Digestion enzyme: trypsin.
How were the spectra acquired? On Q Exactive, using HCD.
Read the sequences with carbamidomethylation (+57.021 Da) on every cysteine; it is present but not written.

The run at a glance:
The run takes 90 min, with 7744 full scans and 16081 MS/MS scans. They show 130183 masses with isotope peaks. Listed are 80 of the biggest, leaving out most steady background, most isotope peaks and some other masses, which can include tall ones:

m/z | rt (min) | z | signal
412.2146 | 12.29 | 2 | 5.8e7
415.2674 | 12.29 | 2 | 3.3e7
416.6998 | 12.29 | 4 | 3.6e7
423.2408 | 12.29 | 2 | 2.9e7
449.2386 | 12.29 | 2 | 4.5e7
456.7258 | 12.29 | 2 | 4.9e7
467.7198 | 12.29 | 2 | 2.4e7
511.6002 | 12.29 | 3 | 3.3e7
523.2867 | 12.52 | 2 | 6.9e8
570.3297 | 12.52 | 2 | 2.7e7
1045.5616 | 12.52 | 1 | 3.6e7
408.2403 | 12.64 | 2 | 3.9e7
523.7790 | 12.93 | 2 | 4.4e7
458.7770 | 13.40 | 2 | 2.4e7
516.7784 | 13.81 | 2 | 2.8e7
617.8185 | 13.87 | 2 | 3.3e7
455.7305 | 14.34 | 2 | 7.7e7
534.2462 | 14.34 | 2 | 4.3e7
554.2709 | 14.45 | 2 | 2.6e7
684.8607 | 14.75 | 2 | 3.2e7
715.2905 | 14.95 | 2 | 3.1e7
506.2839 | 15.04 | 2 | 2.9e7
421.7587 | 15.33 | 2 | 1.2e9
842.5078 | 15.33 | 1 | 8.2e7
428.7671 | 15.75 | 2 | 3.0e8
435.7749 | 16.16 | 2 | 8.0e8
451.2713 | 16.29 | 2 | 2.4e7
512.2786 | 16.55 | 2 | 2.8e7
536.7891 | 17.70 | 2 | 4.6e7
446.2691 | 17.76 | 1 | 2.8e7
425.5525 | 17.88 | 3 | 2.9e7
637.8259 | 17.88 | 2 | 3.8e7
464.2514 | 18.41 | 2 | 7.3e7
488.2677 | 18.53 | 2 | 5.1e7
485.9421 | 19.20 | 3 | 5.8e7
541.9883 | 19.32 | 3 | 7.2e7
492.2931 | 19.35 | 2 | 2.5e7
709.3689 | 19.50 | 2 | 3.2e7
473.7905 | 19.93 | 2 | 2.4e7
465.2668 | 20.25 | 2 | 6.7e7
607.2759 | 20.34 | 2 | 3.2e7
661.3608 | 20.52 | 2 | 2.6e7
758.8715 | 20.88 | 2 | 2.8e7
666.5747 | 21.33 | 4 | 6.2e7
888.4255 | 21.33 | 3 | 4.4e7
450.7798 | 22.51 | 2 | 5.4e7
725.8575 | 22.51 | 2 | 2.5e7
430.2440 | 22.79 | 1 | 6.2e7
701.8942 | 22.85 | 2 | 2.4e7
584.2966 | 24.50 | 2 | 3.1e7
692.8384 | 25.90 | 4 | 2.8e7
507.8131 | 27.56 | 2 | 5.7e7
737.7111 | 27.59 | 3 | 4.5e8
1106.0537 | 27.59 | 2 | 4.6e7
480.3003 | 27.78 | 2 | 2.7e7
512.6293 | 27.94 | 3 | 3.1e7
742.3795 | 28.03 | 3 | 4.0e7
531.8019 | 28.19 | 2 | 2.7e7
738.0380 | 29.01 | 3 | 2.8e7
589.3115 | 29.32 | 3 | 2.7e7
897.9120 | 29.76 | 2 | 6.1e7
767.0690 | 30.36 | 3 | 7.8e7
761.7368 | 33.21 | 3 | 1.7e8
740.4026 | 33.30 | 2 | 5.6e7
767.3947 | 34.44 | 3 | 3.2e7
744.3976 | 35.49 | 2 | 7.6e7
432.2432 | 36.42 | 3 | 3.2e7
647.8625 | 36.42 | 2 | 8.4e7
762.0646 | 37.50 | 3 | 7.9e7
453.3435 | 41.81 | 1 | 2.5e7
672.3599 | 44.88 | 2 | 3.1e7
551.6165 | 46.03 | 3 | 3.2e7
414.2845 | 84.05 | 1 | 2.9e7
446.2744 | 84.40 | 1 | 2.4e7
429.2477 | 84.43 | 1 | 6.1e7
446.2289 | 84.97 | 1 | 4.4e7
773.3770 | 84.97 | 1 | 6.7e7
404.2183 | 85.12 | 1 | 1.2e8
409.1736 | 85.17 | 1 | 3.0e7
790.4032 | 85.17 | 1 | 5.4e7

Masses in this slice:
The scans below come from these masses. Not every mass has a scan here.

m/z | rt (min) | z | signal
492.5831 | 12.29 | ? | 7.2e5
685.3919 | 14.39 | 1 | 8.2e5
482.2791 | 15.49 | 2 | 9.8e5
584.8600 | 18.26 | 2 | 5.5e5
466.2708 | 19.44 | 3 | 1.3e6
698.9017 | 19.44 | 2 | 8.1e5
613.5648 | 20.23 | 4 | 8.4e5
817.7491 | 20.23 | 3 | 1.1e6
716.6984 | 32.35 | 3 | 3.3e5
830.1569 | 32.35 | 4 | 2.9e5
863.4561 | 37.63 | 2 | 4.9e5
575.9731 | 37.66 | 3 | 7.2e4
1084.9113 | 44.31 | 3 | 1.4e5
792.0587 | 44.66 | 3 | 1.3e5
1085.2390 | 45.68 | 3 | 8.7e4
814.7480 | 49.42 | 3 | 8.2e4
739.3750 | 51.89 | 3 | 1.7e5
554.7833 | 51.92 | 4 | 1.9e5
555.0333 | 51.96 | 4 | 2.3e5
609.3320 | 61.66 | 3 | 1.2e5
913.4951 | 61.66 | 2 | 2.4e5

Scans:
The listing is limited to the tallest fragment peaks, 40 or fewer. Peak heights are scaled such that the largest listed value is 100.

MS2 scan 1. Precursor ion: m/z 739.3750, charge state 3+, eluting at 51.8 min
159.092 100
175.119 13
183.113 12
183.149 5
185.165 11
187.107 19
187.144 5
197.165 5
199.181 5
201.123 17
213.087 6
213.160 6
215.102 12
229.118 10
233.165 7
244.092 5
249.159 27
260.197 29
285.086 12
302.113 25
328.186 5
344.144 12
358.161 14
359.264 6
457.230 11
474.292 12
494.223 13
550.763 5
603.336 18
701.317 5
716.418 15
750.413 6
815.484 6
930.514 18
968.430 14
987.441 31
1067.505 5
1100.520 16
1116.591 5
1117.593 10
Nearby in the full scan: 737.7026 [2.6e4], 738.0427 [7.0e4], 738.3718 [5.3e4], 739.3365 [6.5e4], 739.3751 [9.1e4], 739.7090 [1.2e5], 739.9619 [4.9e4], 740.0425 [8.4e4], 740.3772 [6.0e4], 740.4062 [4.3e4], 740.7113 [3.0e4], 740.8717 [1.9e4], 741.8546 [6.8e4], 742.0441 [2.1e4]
Peak labels: y2 (260.197) | y3 (359.264) | y4 (474.292) | y5 (603.336) | y6 (716.418) | y7 (815.484) | y8 (930.514) | y9 (1116.591) | b8 (987.441) | b8++ (494.223) | b9 (1100.520) | b9++ (550.763) | b11++ (701.317) | internal-VL-CO (185.165) | internal-DV-CO (187.107) | internal-ID-CO (201.123) | internal-VL (213.160) | internal-DV (215.102) | internal-ID (229.118) | internal-WD (302.113) | internal-DVL (328.186) | internal-DDI (344.144) | internal-LED (358.161) | internal-DVLE (457.230) | imm W (159.092)
Potential peptides:
  KIDREDDDIWDVLEDVIK	very high, 99%

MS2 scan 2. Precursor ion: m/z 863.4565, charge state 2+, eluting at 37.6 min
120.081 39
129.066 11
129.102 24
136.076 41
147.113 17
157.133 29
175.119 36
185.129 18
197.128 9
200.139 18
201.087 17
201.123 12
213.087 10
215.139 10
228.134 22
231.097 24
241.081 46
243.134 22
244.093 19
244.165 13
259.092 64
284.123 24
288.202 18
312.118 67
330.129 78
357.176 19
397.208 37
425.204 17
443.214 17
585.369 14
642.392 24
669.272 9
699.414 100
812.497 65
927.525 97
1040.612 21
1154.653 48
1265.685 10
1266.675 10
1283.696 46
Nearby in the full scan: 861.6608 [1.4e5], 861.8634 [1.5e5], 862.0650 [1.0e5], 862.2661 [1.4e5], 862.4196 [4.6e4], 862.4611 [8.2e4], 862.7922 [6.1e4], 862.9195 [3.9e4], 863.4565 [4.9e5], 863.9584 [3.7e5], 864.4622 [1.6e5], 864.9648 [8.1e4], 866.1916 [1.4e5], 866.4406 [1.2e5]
Peak labels: y1 (175.119) | y2 (288.202) | y5 (585.369) | y6 (642.392) | y7 (699.414) | y8 (812.497) | y9 (927.525) | y10 (1040.612) | y11 (1154.653) | y12 (1283.696) | b2 (259.092) | b3 (330.129) | b4 (443.214) | y12-H2O (1265.685) | y12-NH3 (1266.675) | b2-H2O (241.081) | b3-H2O (312.118) | b4-H2O (425.204) | b6-NH3 (669.272) | a2 (231.097) | internal-AI-CO (157.133) | internal-AI (185.129) | internal-NI-CO (200.139) | internal-EA (201.087) | internal-SL (201.123) | internal-IE-CO (215.139) | internal-NI (228.134) | internal-IE (243.134) | internal-EN (244.093) | internal-IEN (357.176)
Potential peptides:
  EEAIENIDIGGPSLLR	very high, 99%

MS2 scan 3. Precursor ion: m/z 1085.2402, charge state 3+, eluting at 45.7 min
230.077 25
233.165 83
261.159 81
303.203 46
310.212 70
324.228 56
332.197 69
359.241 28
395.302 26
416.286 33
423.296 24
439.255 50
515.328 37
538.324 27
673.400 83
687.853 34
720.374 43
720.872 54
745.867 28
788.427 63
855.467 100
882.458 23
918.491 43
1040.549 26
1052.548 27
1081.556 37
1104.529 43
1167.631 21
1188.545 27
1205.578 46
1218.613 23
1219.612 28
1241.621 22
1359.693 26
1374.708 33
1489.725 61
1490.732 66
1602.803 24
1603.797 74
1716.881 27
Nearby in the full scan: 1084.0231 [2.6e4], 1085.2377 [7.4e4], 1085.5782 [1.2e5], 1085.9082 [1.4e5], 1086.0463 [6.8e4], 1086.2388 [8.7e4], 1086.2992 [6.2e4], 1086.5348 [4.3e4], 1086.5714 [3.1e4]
Peak labels: y3 (303.203) | y4 (416.286) | y9 (918.491) | y10 (1081.556) | y11 (1218.613) | y13 (1374.708) | y13++ (687.853) | y14 (1489.725) | y15 (1602.803) | b3 (310.212) | b4 (423.296) | b5 (538.324) | b9 (882.458) | b12 (1167.631) | a4 (395.302) | internal-PII (324.228) | internal-PIID (439.255) | y11 iso1 (1219.612) | y14 iso1 (1490.732)
Potential peptides:
  VPIIDGTGEATLSQGVLLN[Deamidated]GVHYSSVNDLVGK	high, 90%

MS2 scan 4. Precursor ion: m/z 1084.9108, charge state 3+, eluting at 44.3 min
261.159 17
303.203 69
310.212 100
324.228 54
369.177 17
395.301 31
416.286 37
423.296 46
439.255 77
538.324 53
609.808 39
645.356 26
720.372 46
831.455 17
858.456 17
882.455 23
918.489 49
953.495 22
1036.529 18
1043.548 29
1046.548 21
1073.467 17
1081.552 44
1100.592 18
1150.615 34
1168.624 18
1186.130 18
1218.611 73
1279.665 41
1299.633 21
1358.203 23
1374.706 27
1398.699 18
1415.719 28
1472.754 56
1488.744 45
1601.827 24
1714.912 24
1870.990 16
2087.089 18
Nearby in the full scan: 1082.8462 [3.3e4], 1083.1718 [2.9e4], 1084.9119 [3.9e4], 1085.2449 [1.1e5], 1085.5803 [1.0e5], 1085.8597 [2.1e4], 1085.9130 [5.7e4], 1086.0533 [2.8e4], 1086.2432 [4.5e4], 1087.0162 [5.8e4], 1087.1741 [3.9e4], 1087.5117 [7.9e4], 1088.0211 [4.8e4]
Against scan 3, the neutral mass is about 0.99 Da lighter. Recurring here: scan 3's b5, b9, y3, y4, y9, y10, y11 and y13. Moved by the same mass: scan 3's y14 to 1488.744, y15 to 1601.827.
Peak labels: y3 (303.203) | y4 (416.286) | y6 (645.356) | y8 (831.455) | y9 (918.489) | y10 (1081.552) | y11 (1218.611) | y11++ (609.808) | y13 (1374.706) | y14 (1488.744) | y15 (1601.827) | y16 (1714.912) | y18 (1870.990) | y20++ (1043.548) | y22++ (1150.615) | y23++ (1186.130) | y27++ (1358.203) | y28++ (1415.719) | b3 (310.212) | b4 (423.296) | b5 (538.324) | b9 (882.455) | b10 (953.495) | b11-H2O (1036.529) | a4 (395.301) | internal-PII (324.228) | internal-PIID (439.255)
Potential peptides:
  VPIIDGTGEATLSQGVLLNGVHYSSVNDLVGK	very high, 99%

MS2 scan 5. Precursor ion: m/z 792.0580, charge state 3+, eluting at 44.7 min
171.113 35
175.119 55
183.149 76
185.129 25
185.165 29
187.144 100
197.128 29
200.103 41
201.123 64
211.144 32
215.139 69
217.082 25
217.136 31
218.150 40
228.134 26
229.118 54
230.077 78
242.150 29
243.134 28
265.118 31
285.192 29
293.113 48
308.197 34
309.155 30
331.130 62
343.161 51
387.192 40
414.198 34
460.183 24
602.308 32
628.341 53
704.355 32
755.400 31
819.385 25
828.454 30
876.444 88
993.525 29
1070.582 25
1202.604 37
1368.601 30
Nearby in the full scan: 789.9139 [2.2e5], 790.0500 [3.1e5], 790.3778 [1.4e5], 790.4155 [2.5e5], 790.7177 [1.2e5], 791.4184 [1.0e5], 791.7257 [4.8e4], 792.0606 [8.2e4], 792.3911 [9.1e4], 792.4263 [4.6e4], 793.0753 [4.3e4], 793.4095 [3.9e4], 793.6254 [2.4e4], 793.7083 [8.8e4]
Peak labels: y2 (218.150) | y8 (876.444) | y11 (1202.604) | y14++ (755.400) | b2 (229.118) | a2 (201.123) | internal-PPI (308.197)
Potential peptides:
  LDSADASGFPPIPTQPIGFEDAK at M+1	high, 90%

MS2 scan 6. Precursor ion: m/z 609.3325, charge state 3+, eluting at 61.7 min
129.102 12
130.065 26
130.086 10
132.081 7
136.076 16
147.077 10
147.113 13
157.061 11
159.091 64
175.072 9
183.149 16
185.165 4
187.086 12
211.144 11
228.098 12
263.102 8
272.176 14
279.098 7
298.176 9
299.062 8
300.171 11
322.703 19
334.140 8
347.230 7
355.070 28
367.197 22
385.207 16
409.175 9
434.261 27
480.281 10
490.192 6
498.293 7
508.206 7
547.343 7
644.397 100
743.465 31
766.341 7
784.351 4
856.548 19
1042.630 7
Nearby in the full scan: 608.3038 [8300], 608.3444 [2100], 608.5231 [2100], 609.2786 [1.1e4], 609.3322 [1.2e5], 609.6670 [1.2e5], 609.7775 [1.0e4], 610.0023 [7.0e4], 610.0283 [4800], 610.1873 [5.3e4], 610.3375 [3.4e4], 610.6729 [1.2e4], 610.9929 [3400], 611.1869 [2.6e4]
Peak labels: y1 (147.113) | y3 (347.230) | y4 (434.261) | y5 (547.343) | y6 (644.397) | y6++ (322.703) | y7 (743.465) | y8 (856.548) | y9 (1042.630) | b2 (175.072) | b5 (508.206) | b7 (784.351) | y1-H2O (129.102) | y1-NH3 (130.086) | b2-H2O (157.061) | b3-H2O (228.098) | b5-H2O (490.192) | b7-H2O (766.341) | a2 (147.077) | internal-PI-CO (183.149) | internal-PI (211.144) | internal-FD (263.102) | internal-LW-CO (272.176) | internal-DY (279.098) | internal-PIS (298.176) | internal-LW (300.171) | internal-AFD (334.140) | internal-PISS (385.207) | internal-PISSI (498.293) | imm Y (136.076) | imm W (159.091)
Potential peptides:
  SSAFDYLWIVPISSIK	very high, 99%

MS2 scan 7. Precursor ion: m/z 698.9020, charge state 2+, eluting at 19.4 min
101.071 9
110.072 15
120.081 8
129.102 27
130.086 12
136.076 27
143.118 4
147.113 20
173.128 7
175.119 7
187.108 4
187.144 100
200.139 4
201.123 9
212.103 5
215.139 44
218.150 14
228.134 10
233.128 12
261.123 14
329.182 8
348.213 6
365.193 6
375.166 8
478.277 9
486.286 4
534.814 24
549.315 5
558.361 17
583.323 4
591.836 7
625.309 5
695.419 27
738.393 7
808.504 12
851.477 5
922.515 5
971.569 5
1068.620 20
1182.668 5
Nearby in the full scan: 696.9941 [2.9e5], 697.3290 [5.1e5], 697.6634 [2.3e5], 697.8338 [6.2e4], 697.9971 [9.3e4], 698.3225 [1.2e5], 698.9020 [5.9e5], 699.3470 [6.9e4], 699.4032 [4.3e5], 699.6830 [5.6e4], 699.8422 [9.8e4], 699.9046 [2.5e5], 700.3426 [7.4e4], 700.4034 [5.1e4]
Peak labels: y1 (147.113) | y2 (218.150) | y6 (558.361) | y7 (695.419) | y7++ (348.213) | y8 (808.504) | y9 (971.569) | y9++ (486.286) | y10 (1068.620) | y10++ (534.814) | y11 (1182.668) | y11++ (591.836) | b2 (215.139) | b3 (329.182) | y1-H2O (129.102) | y1-NH3 (130.086) | y2-H2O (200.139) | y2-NH3 (201.123) | y11-NH3++ (583.323) | a2 (187.144) | internal-NP (212.103) | internal-LN (228.134) | internal-PY-CO (233.128) | internal-PY (261.123) | internal-IHGG (365.193) | internal-NPY (375.166) | internal-PYIHGG (625.309) | imm H (110.072) | imm Y (136.076)
Potential peptides:
  TLNPYIHGGLLAK	very high, 99%

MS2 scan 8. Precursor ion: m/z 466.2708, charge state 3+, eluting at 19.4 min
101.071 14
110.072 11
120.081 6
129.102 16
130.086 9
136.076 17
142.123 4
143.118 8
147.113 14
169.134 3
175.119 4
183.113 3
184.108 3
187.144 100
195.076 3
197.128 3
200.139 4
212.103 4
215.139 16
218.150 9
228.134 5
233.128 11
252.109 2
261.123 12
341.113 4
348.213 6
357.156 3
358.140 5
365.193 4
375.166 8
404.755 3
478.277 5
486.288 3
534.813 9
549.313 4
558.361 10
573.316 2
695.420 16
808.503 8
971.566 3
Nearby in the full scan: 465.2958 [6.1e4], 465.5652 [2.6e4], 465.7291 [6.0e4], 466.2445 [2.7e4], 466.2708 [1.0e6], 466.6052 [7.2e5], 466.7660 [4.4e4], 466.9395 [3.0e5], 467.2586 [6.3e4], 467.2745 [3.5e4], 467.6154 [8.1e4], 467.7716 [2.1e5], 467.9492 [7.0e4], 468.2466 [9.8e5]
Same neutral mass as scan 7, at another charge and at about the same time. Shared peaks include scan 7's y2, y6, y7, y7++, y8, y9, y9++ and y10++.
Peak labels: y1 (147.113) | y2 (218.150) | y6 (558.361) | y7 (695.420) | y7++ (348.213) | y8 (808.503) | y8++ (404.755) | y9 (971.566) | y9++ (486.288) | y10++ (534.813) | b2 (215.139) | y1-H2O (129.102) | y1-NH3 (130.086) | y2-H2O (200.139) | b2-H2O (197.128) | a2 (187.144) | internal-NP-CO (184.108) | internal-NP (212.103) | internal-LN (228.134) | internal-PY-CO (233.128) | internal-HGG (252.109) | internal-PY (261.123) | internal-IHGG (365.193) | internal-NPY (375.166) | imm H (110.072) | imm Y (136.076)
Potential peptides:
  TLNPYIHGGLLAK	very high, 99%

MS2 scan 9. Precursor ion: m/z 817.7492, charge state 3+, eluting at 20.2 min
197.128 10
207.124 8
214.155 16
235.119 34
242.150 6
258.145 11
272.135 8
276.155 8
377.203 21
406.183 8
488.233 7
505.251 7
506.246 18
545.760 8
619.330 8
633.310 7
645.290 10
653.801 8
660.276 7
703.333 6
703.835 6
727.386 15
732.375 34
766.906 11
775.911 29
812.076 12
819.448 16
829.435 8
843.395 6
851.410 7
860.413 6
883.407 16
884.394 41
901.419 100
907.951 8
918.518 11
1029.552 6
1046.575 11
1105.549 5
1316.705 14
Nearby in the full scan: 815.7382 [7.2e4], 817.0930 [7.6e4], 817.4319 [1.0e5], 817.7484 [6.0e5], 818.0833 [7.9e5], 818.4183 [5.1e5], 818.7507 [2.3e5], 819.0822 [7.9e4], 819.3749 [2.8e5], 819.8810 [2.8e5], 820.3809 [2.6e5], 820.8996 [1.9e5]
Peak labels: y2 (276.155) | y3 (377.203) | y4 (506.246) | y5 (619.330) | y7 (819.448) | y8 (918.518) | y9 (1046.575) | y12 (1316.705) | y13++ (727.386) | y14++ (775.911) | y19++ (1105.549) | b2 (242.150) | b7 (901.419) | b11++ (653.801) | b12++ (703.333) | b15++ (860.413) | y2-H2O (258.145) | y4-H2O (488.233) | y9-NH3 (1029.552) | y14-H2O++ (766.906) | b7-H2O (883.407) | b7-NH3 (884.394) | b11-NH3++ (645.290) | b15-H2O++ (851.410) | b16-H2O++ (907.951) | a2 (214.155) | parent-NH3+++ (812.076) | internal-PH-CO (207.124) | internal-PH (235.119) | internal-DR (272.135) | internal-PHGN (406.183) | internal-PHGNV (505.251) | internal-PHGNVQ (633.310) | b12++ iso1 (703.835)
Potential peptides:
  QLCLDRDPHGNVQVSLIETEK	very high, 98%

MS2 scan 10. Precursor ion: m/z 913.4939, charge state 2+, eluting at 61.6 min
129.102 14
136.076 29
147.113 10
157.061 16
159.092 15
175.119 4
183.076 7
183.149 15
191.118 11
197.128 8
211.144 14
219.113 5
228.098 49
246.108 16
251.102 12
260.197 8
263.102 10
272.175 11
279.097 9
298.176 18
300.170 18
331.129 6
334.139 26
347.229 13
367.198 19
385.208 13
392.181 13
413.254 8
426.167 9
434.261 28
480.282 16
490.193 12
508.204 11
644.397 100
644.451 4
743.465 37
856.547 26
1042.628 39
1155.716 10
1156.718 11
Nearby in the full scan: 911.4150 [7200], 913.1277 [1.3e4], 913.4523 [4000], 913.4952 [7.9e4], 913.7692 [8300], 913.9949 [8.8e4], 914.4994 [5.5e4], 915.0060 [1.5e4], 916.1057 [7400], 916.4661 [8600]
Same neutral mass as scan 6, in a different charge state and at about the same time. The peaks in common include scan 6's b5, y1, y3, y4, y6, y7, y8 and y9.
Peak labels: y1 (147.113) | y2 (260.197) | y3 (347.229) | y4 (434.261) | y6 (644.397) | y7 (743.465) | y8 (856.547) | y9 (1042.628) | y10 (1155.716) | b3 (246.108) | b5 (508.204) | y1-H2O (129.102) | b2-H2O (157.061) | b3-H2O (228.098) | b5-H2O (490.193) | internal-PI-CO (183.149) | internal-AF-CO (191.118) | internal-VP (197.128) | internal-PI (211.144) | internal-AF (219.113) | internal-DY-CO (251.102) | internal-FD (263.102) | internal-LW-CO (272.175) | internal-DY (279.097) | internal-PIS (298.176) | internal-LW (300.170) | internal-AFD (334.139) | internal-PISS (385.208) | internal-DYL (392.181) | internal-LWI (413.254) | internal-FDY (426.167) | imm Y (136.076) | imm W (159.092) | y10 iso1 (1156.718)
Potential peptides:
  SSAFDYLWIVPISSIK	very high, 99%

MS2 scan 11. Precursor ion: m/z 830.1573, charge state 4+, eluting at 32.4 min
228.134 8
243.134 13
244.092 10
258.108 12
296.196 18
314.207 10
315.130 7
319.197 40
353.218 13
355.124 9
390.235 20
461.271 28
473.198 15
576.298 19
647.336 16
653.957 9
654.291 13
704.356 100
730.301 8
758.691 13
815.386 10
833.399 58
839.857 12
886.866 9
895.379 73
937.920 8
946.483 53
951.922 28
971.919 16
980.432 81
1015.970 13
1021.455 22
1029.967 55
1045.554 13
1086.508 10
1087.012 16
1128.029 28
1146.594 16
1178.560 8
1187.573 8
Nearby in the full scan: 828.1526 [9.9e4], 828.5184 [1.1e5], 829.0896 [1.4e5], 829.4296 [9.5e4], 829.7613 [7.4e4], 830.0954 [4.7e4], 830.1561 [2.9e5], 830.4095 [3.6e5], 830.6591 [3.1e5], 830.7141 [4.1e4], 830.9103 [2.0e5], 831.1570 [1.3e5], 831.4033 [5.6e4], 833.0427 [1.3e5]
Peak labels: y3 (319.197) | y4 (390.235) | y5 (461.271) | y6 (576.298) | y7 (647.336) | y8 (704.356) | y9 (833.399) | y10 (946.483) | y11 (1045.554) | y12 (1146.594) | b4 (473.198) | b6 (730.301) | b16++ (895.379) | b17++ (951.922) | b18++ (980.432) | b18+++ (653.957) | b19++ (1029.967) | b20++ (1086.508) | y9-H2O (815.386) | b16-NH3++ (886.866) | b18-NH3++ (971.919) | b19-NH3++ (1021.455) | b21-H2O++ (1128.029) | internal-LE (243.134) | internal-DQ (244.092) | internal-QE (258.108) | internal-VIT-H2O (296.196) | internal-VIT (314.207) | internal-GADA (315.130) | b18+++ iso1 (654.291) | b20++ iso1 (1087.012)
Potential peptides:
  KNDDQEFGAYQHNGGQIGVITVLEGADAATAK	very high, 99%

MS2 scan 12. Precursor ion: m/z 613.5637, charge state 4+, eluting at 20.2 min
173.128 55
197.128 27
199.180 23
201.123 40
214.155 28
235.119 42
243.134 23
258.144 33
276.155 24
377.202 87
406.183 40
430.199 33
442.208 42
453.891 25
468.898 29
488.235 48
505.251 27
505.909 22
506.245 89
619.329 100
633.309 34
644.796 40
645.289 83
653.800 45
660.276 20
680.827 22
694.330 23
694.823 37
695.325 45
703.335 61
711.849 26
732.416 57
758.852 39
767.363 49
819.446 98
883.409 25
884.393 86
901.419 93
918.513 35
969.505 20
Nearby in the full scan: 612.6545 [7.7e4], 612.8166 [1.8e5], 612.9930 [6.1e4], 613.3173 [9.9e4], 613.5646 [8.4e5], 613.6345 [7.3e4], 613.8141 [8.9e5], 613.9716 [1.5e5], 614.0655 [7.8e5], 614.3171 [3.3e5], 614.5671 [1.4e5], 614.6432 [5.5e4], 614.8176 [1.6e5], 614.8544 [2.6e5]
Same neutral mass as scan 9, in a different charge state and at about the same time. Recurring here: scan 9's b11++, b12++, y2, y3, y4, y5, y7 and y8.
Peak labels: y2 (276.155) | y3 (377.202) | y4 (506.245) | y5 (619.329) | y6 (732.416) | y7 (819.446) | y8 (918.513) | b7 (901.419) | b11++ (653.800) | b12++ (703.335) | b13++ (767.363) | y2-H2O (258.144) | y4-H2O (488.235) | b7-H2O (883.409) | b7-NH3 (884.393) | b7-H2O++ (442.208) | b11-H2O++ (644.796) | b11-NH3++ (645.289) | b12-H2O++ (694.330) | b12-NH3++ (694.823) | b13-NH3++ (758.852) | a2 (214.155) | internal-SL-CO (173.128) | internal-SL (201.123) | internal-PH (235.119) | internal-IE (243.134) | internal-PHGN (406.183) | internal-PHGNV (505.251) | internal-PHGNVQ (633.309) | b12-NH3++ iso1 (695.325)
Potential peptides:
  QLCLDRDPHGNVQVSLIETEK	very high, 99%

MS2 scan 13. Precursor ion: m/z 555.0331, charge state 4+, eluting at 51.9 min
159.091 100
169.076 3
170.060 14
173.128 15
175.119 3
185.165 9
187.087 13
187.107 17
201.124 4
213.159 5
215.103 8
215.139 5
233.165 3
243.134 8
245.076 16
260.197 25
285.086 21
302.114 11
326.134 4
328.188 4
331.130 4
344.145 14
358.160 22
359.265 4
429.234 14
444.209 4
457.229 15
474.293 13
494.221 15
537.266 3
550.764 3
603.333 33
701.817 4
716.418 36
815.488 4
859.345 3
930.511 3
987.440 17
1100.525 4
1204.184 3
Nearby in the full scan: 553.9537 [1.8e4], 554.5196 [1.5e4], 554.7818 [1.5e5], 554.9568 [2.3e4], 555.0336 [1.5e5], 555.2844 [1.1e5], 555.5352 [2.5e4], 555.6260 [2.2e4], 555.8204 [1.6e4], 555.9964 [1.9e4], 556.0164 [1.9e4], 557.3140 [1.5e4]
Peak labels: y2 (260.197) | y3 (359.265) | y4 (474.293) | y5 (603.333) | y6 (716.418) | y7 (815.488) | y8 (930.511) | b8 (987.440) | b8++ (494.221) | b9 (1100.525) | b9++ (550.764) | internal-VL-CO (185.165) | internal-DV-CO (187.107) | internal-VL (213.159) | internal-DV (215.103) | internal-LE-CO (215.139) | internal-LE (243.134) | internal-ED (245.076) | internal-WD (302.114) | internal-DVL (328.188) | internal-DDI (344.145) | internal-LED (358.160) | internal-DVLE (457.229) | imm W (159.091)
Potential peptides:
  KIDREDDDIWDVLEDVIK at M+1	very high, 99%

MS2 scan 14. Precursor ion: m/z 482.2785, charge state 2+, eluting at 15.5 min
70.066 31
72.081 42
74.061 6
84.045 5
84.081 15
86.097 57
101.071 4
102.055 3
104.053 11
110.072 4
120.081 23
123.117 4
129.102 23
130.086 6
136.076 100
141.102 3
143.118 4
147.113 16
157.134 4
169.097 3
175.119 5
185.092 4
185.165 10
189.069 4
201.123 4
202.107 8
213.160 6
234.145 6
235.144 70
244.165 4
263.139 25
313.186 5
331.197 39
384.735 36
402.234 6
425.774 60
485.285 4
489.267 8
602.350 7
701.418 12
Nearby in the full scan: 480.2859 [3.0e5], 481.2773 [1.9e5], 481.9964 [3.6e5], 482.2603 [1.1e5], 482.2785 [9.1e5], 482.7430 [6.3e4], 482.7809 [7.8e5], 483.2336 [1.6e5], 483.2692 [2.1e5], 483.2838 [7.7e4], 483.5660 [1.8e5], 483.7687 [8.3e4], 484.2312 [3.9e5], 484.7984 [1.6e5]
Peak labels: y1 (147.113) | y2 (234.145) | y3 (331.197) | y4 (402.234) | y5 (489.267) | y6 (602.350) | y7 (701.418) | b2 (263.139) | y1-H2O (129.102) | y1-NH3 (130.086) | y3-H2O (313.186) | a2 (235.144) | internal-AP-CO (141.102) | internal-AP (169.097) | internal-PS (185.092) | internal-VL-CO (185.165) | internal-LS (201.123) | internal-VL (213.160) | imm P (70.066) | imm V (72.081) | imm K-NH3 (84.081) | imm L/I (86.097) | imm Y (136.076)
Potential peptides:
  YVVLSAPSK	very high, 99%

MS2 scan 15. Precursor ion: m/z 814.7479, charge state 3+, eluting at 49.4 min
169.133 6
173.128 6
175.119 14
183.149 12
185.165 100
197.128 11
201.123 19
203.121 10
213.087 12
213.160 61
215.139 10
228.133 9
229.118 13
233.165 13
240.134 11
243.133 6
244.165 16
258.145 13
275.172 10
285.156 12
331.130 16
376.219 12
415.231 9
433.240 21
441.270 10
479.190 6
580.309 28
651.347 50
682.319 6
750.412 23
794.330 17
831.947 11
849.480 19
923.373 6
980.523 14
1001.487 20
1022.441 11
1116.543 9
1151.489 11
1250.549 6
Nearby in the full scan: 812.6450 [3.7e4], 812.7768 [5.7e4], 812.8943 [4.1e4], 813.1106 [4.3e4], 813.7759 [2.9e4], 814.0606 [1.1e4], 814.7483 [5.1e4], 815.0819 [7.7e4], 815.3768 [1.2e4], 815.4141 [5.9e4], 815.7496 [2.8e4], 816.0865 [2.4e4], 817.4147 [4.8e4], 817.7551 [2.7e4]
Peak labels: y2 (275.172) | y3 (376.219) | y4 (433.240) | y5 (580.309) | y6 (651.347) | y7 (750.412) | y8 (849.480) | y9 (980.523) | y18++ (1001.487) | b2 (213.160) | b4 (441.270) | b12++ (682.319) | y2-NH3 (258.145) | y4-H2O (415.231) | a2 (185.165) | internal-SL-CO (173.128) | internal-SL (201.123) | internal-DP (213.087) | internal-LD (229.118) | internal-PDEH (479.190)
Potential peptides:
  IVLDPDEHSLDEVMVVAFGTQK	very high, 99%

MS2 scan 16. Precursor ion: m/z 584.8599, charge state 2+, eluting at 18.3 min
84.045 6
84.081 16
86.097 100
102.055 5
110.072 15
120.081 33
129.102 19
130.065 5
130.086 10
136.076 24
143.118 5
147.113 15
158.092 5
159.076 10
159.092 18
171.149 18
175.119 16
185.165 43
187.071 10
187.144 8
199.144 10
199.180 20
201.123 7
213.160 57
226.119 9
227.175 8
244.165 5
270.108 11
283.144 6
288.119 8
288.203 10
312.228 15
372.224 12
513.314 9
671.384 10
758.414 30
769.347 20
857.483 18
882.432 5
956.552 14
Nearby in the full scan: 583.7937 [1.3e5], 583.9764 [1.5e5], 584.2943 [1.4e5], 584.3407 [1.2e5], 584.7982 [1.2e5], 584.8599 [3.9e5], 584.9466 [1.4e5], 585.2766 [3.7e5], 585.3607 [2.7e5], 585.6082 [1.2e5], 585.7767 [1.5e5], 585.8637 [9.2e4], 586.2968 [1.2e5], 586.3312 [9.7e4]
Peak labels: y1 (175.119) | y2 (288.203) | y4 (513.314) | y6 (671.384) | y7 (758.414) | y8 (857.483) | y9 (956.552) | b2 (213.160) | b3 (312.228) | y1-NH3 (158.092) | a2 (185.165) | internal-SA (159.076) | internal-VV-CO (171.149) | internal-VV (199.144) | internal-PQ (226.119) | imm Q-NH3 (84.045) | imm L/I (86.097)
Potential peptides:
  IVVVSSAPQIR	very high, 99%

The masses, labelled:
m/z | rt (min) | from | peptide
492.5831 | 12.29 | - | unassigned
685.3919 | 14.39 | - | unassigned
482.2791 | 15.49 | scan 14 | YVVLSAPSK
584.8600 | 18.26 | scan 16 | IVVVSSAPQIR
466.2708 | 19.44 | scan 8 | TLNPYIHGGLLAK
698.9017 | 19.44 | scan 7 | TLNPYIHGGLLAK
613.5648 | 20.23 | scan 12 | QLCLDRDPHGNVQVSLIETEK
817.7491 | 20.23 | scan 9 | QLCLDRDPHGNVQVSLIETEK
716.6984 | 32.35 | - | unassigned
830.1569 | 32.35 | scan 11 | KNDDQEFGAYQHNGGQIGVITVLEGADAATAK
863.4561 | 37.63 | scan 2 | EEAIENIDIGGPSLLR
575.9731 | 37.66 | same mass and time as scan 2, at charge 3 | EEAIENIDIGGPSLLR
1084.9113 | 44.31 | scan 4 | VPIIDGTGEATLSQGVLLNGVHYSSVNDLVGK
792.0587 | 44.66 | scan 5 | LDSADASGFPPIPTQPIGFEDAK at M+1
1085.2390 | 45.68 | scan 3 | VPIIDGTGEATLSQGVLLN[Deamidated]GVHYSSVNDLVGK
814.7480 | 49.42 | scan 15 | IVLDPDEHSLDEVMVVAFGTQK
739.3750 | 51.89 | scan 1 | KIDREDDDIWDVLEDVIK
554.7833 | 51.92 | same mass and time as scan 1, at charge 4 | KIDREDDDIWDVLEDVIK
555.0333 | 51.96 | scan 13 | KIDREDDDIWDVLEDVIK at M+1
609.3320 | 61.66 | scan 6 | SSAFDYLWIVPISSIK
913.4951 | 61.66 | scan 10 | SSAFDYLWIVPISSIK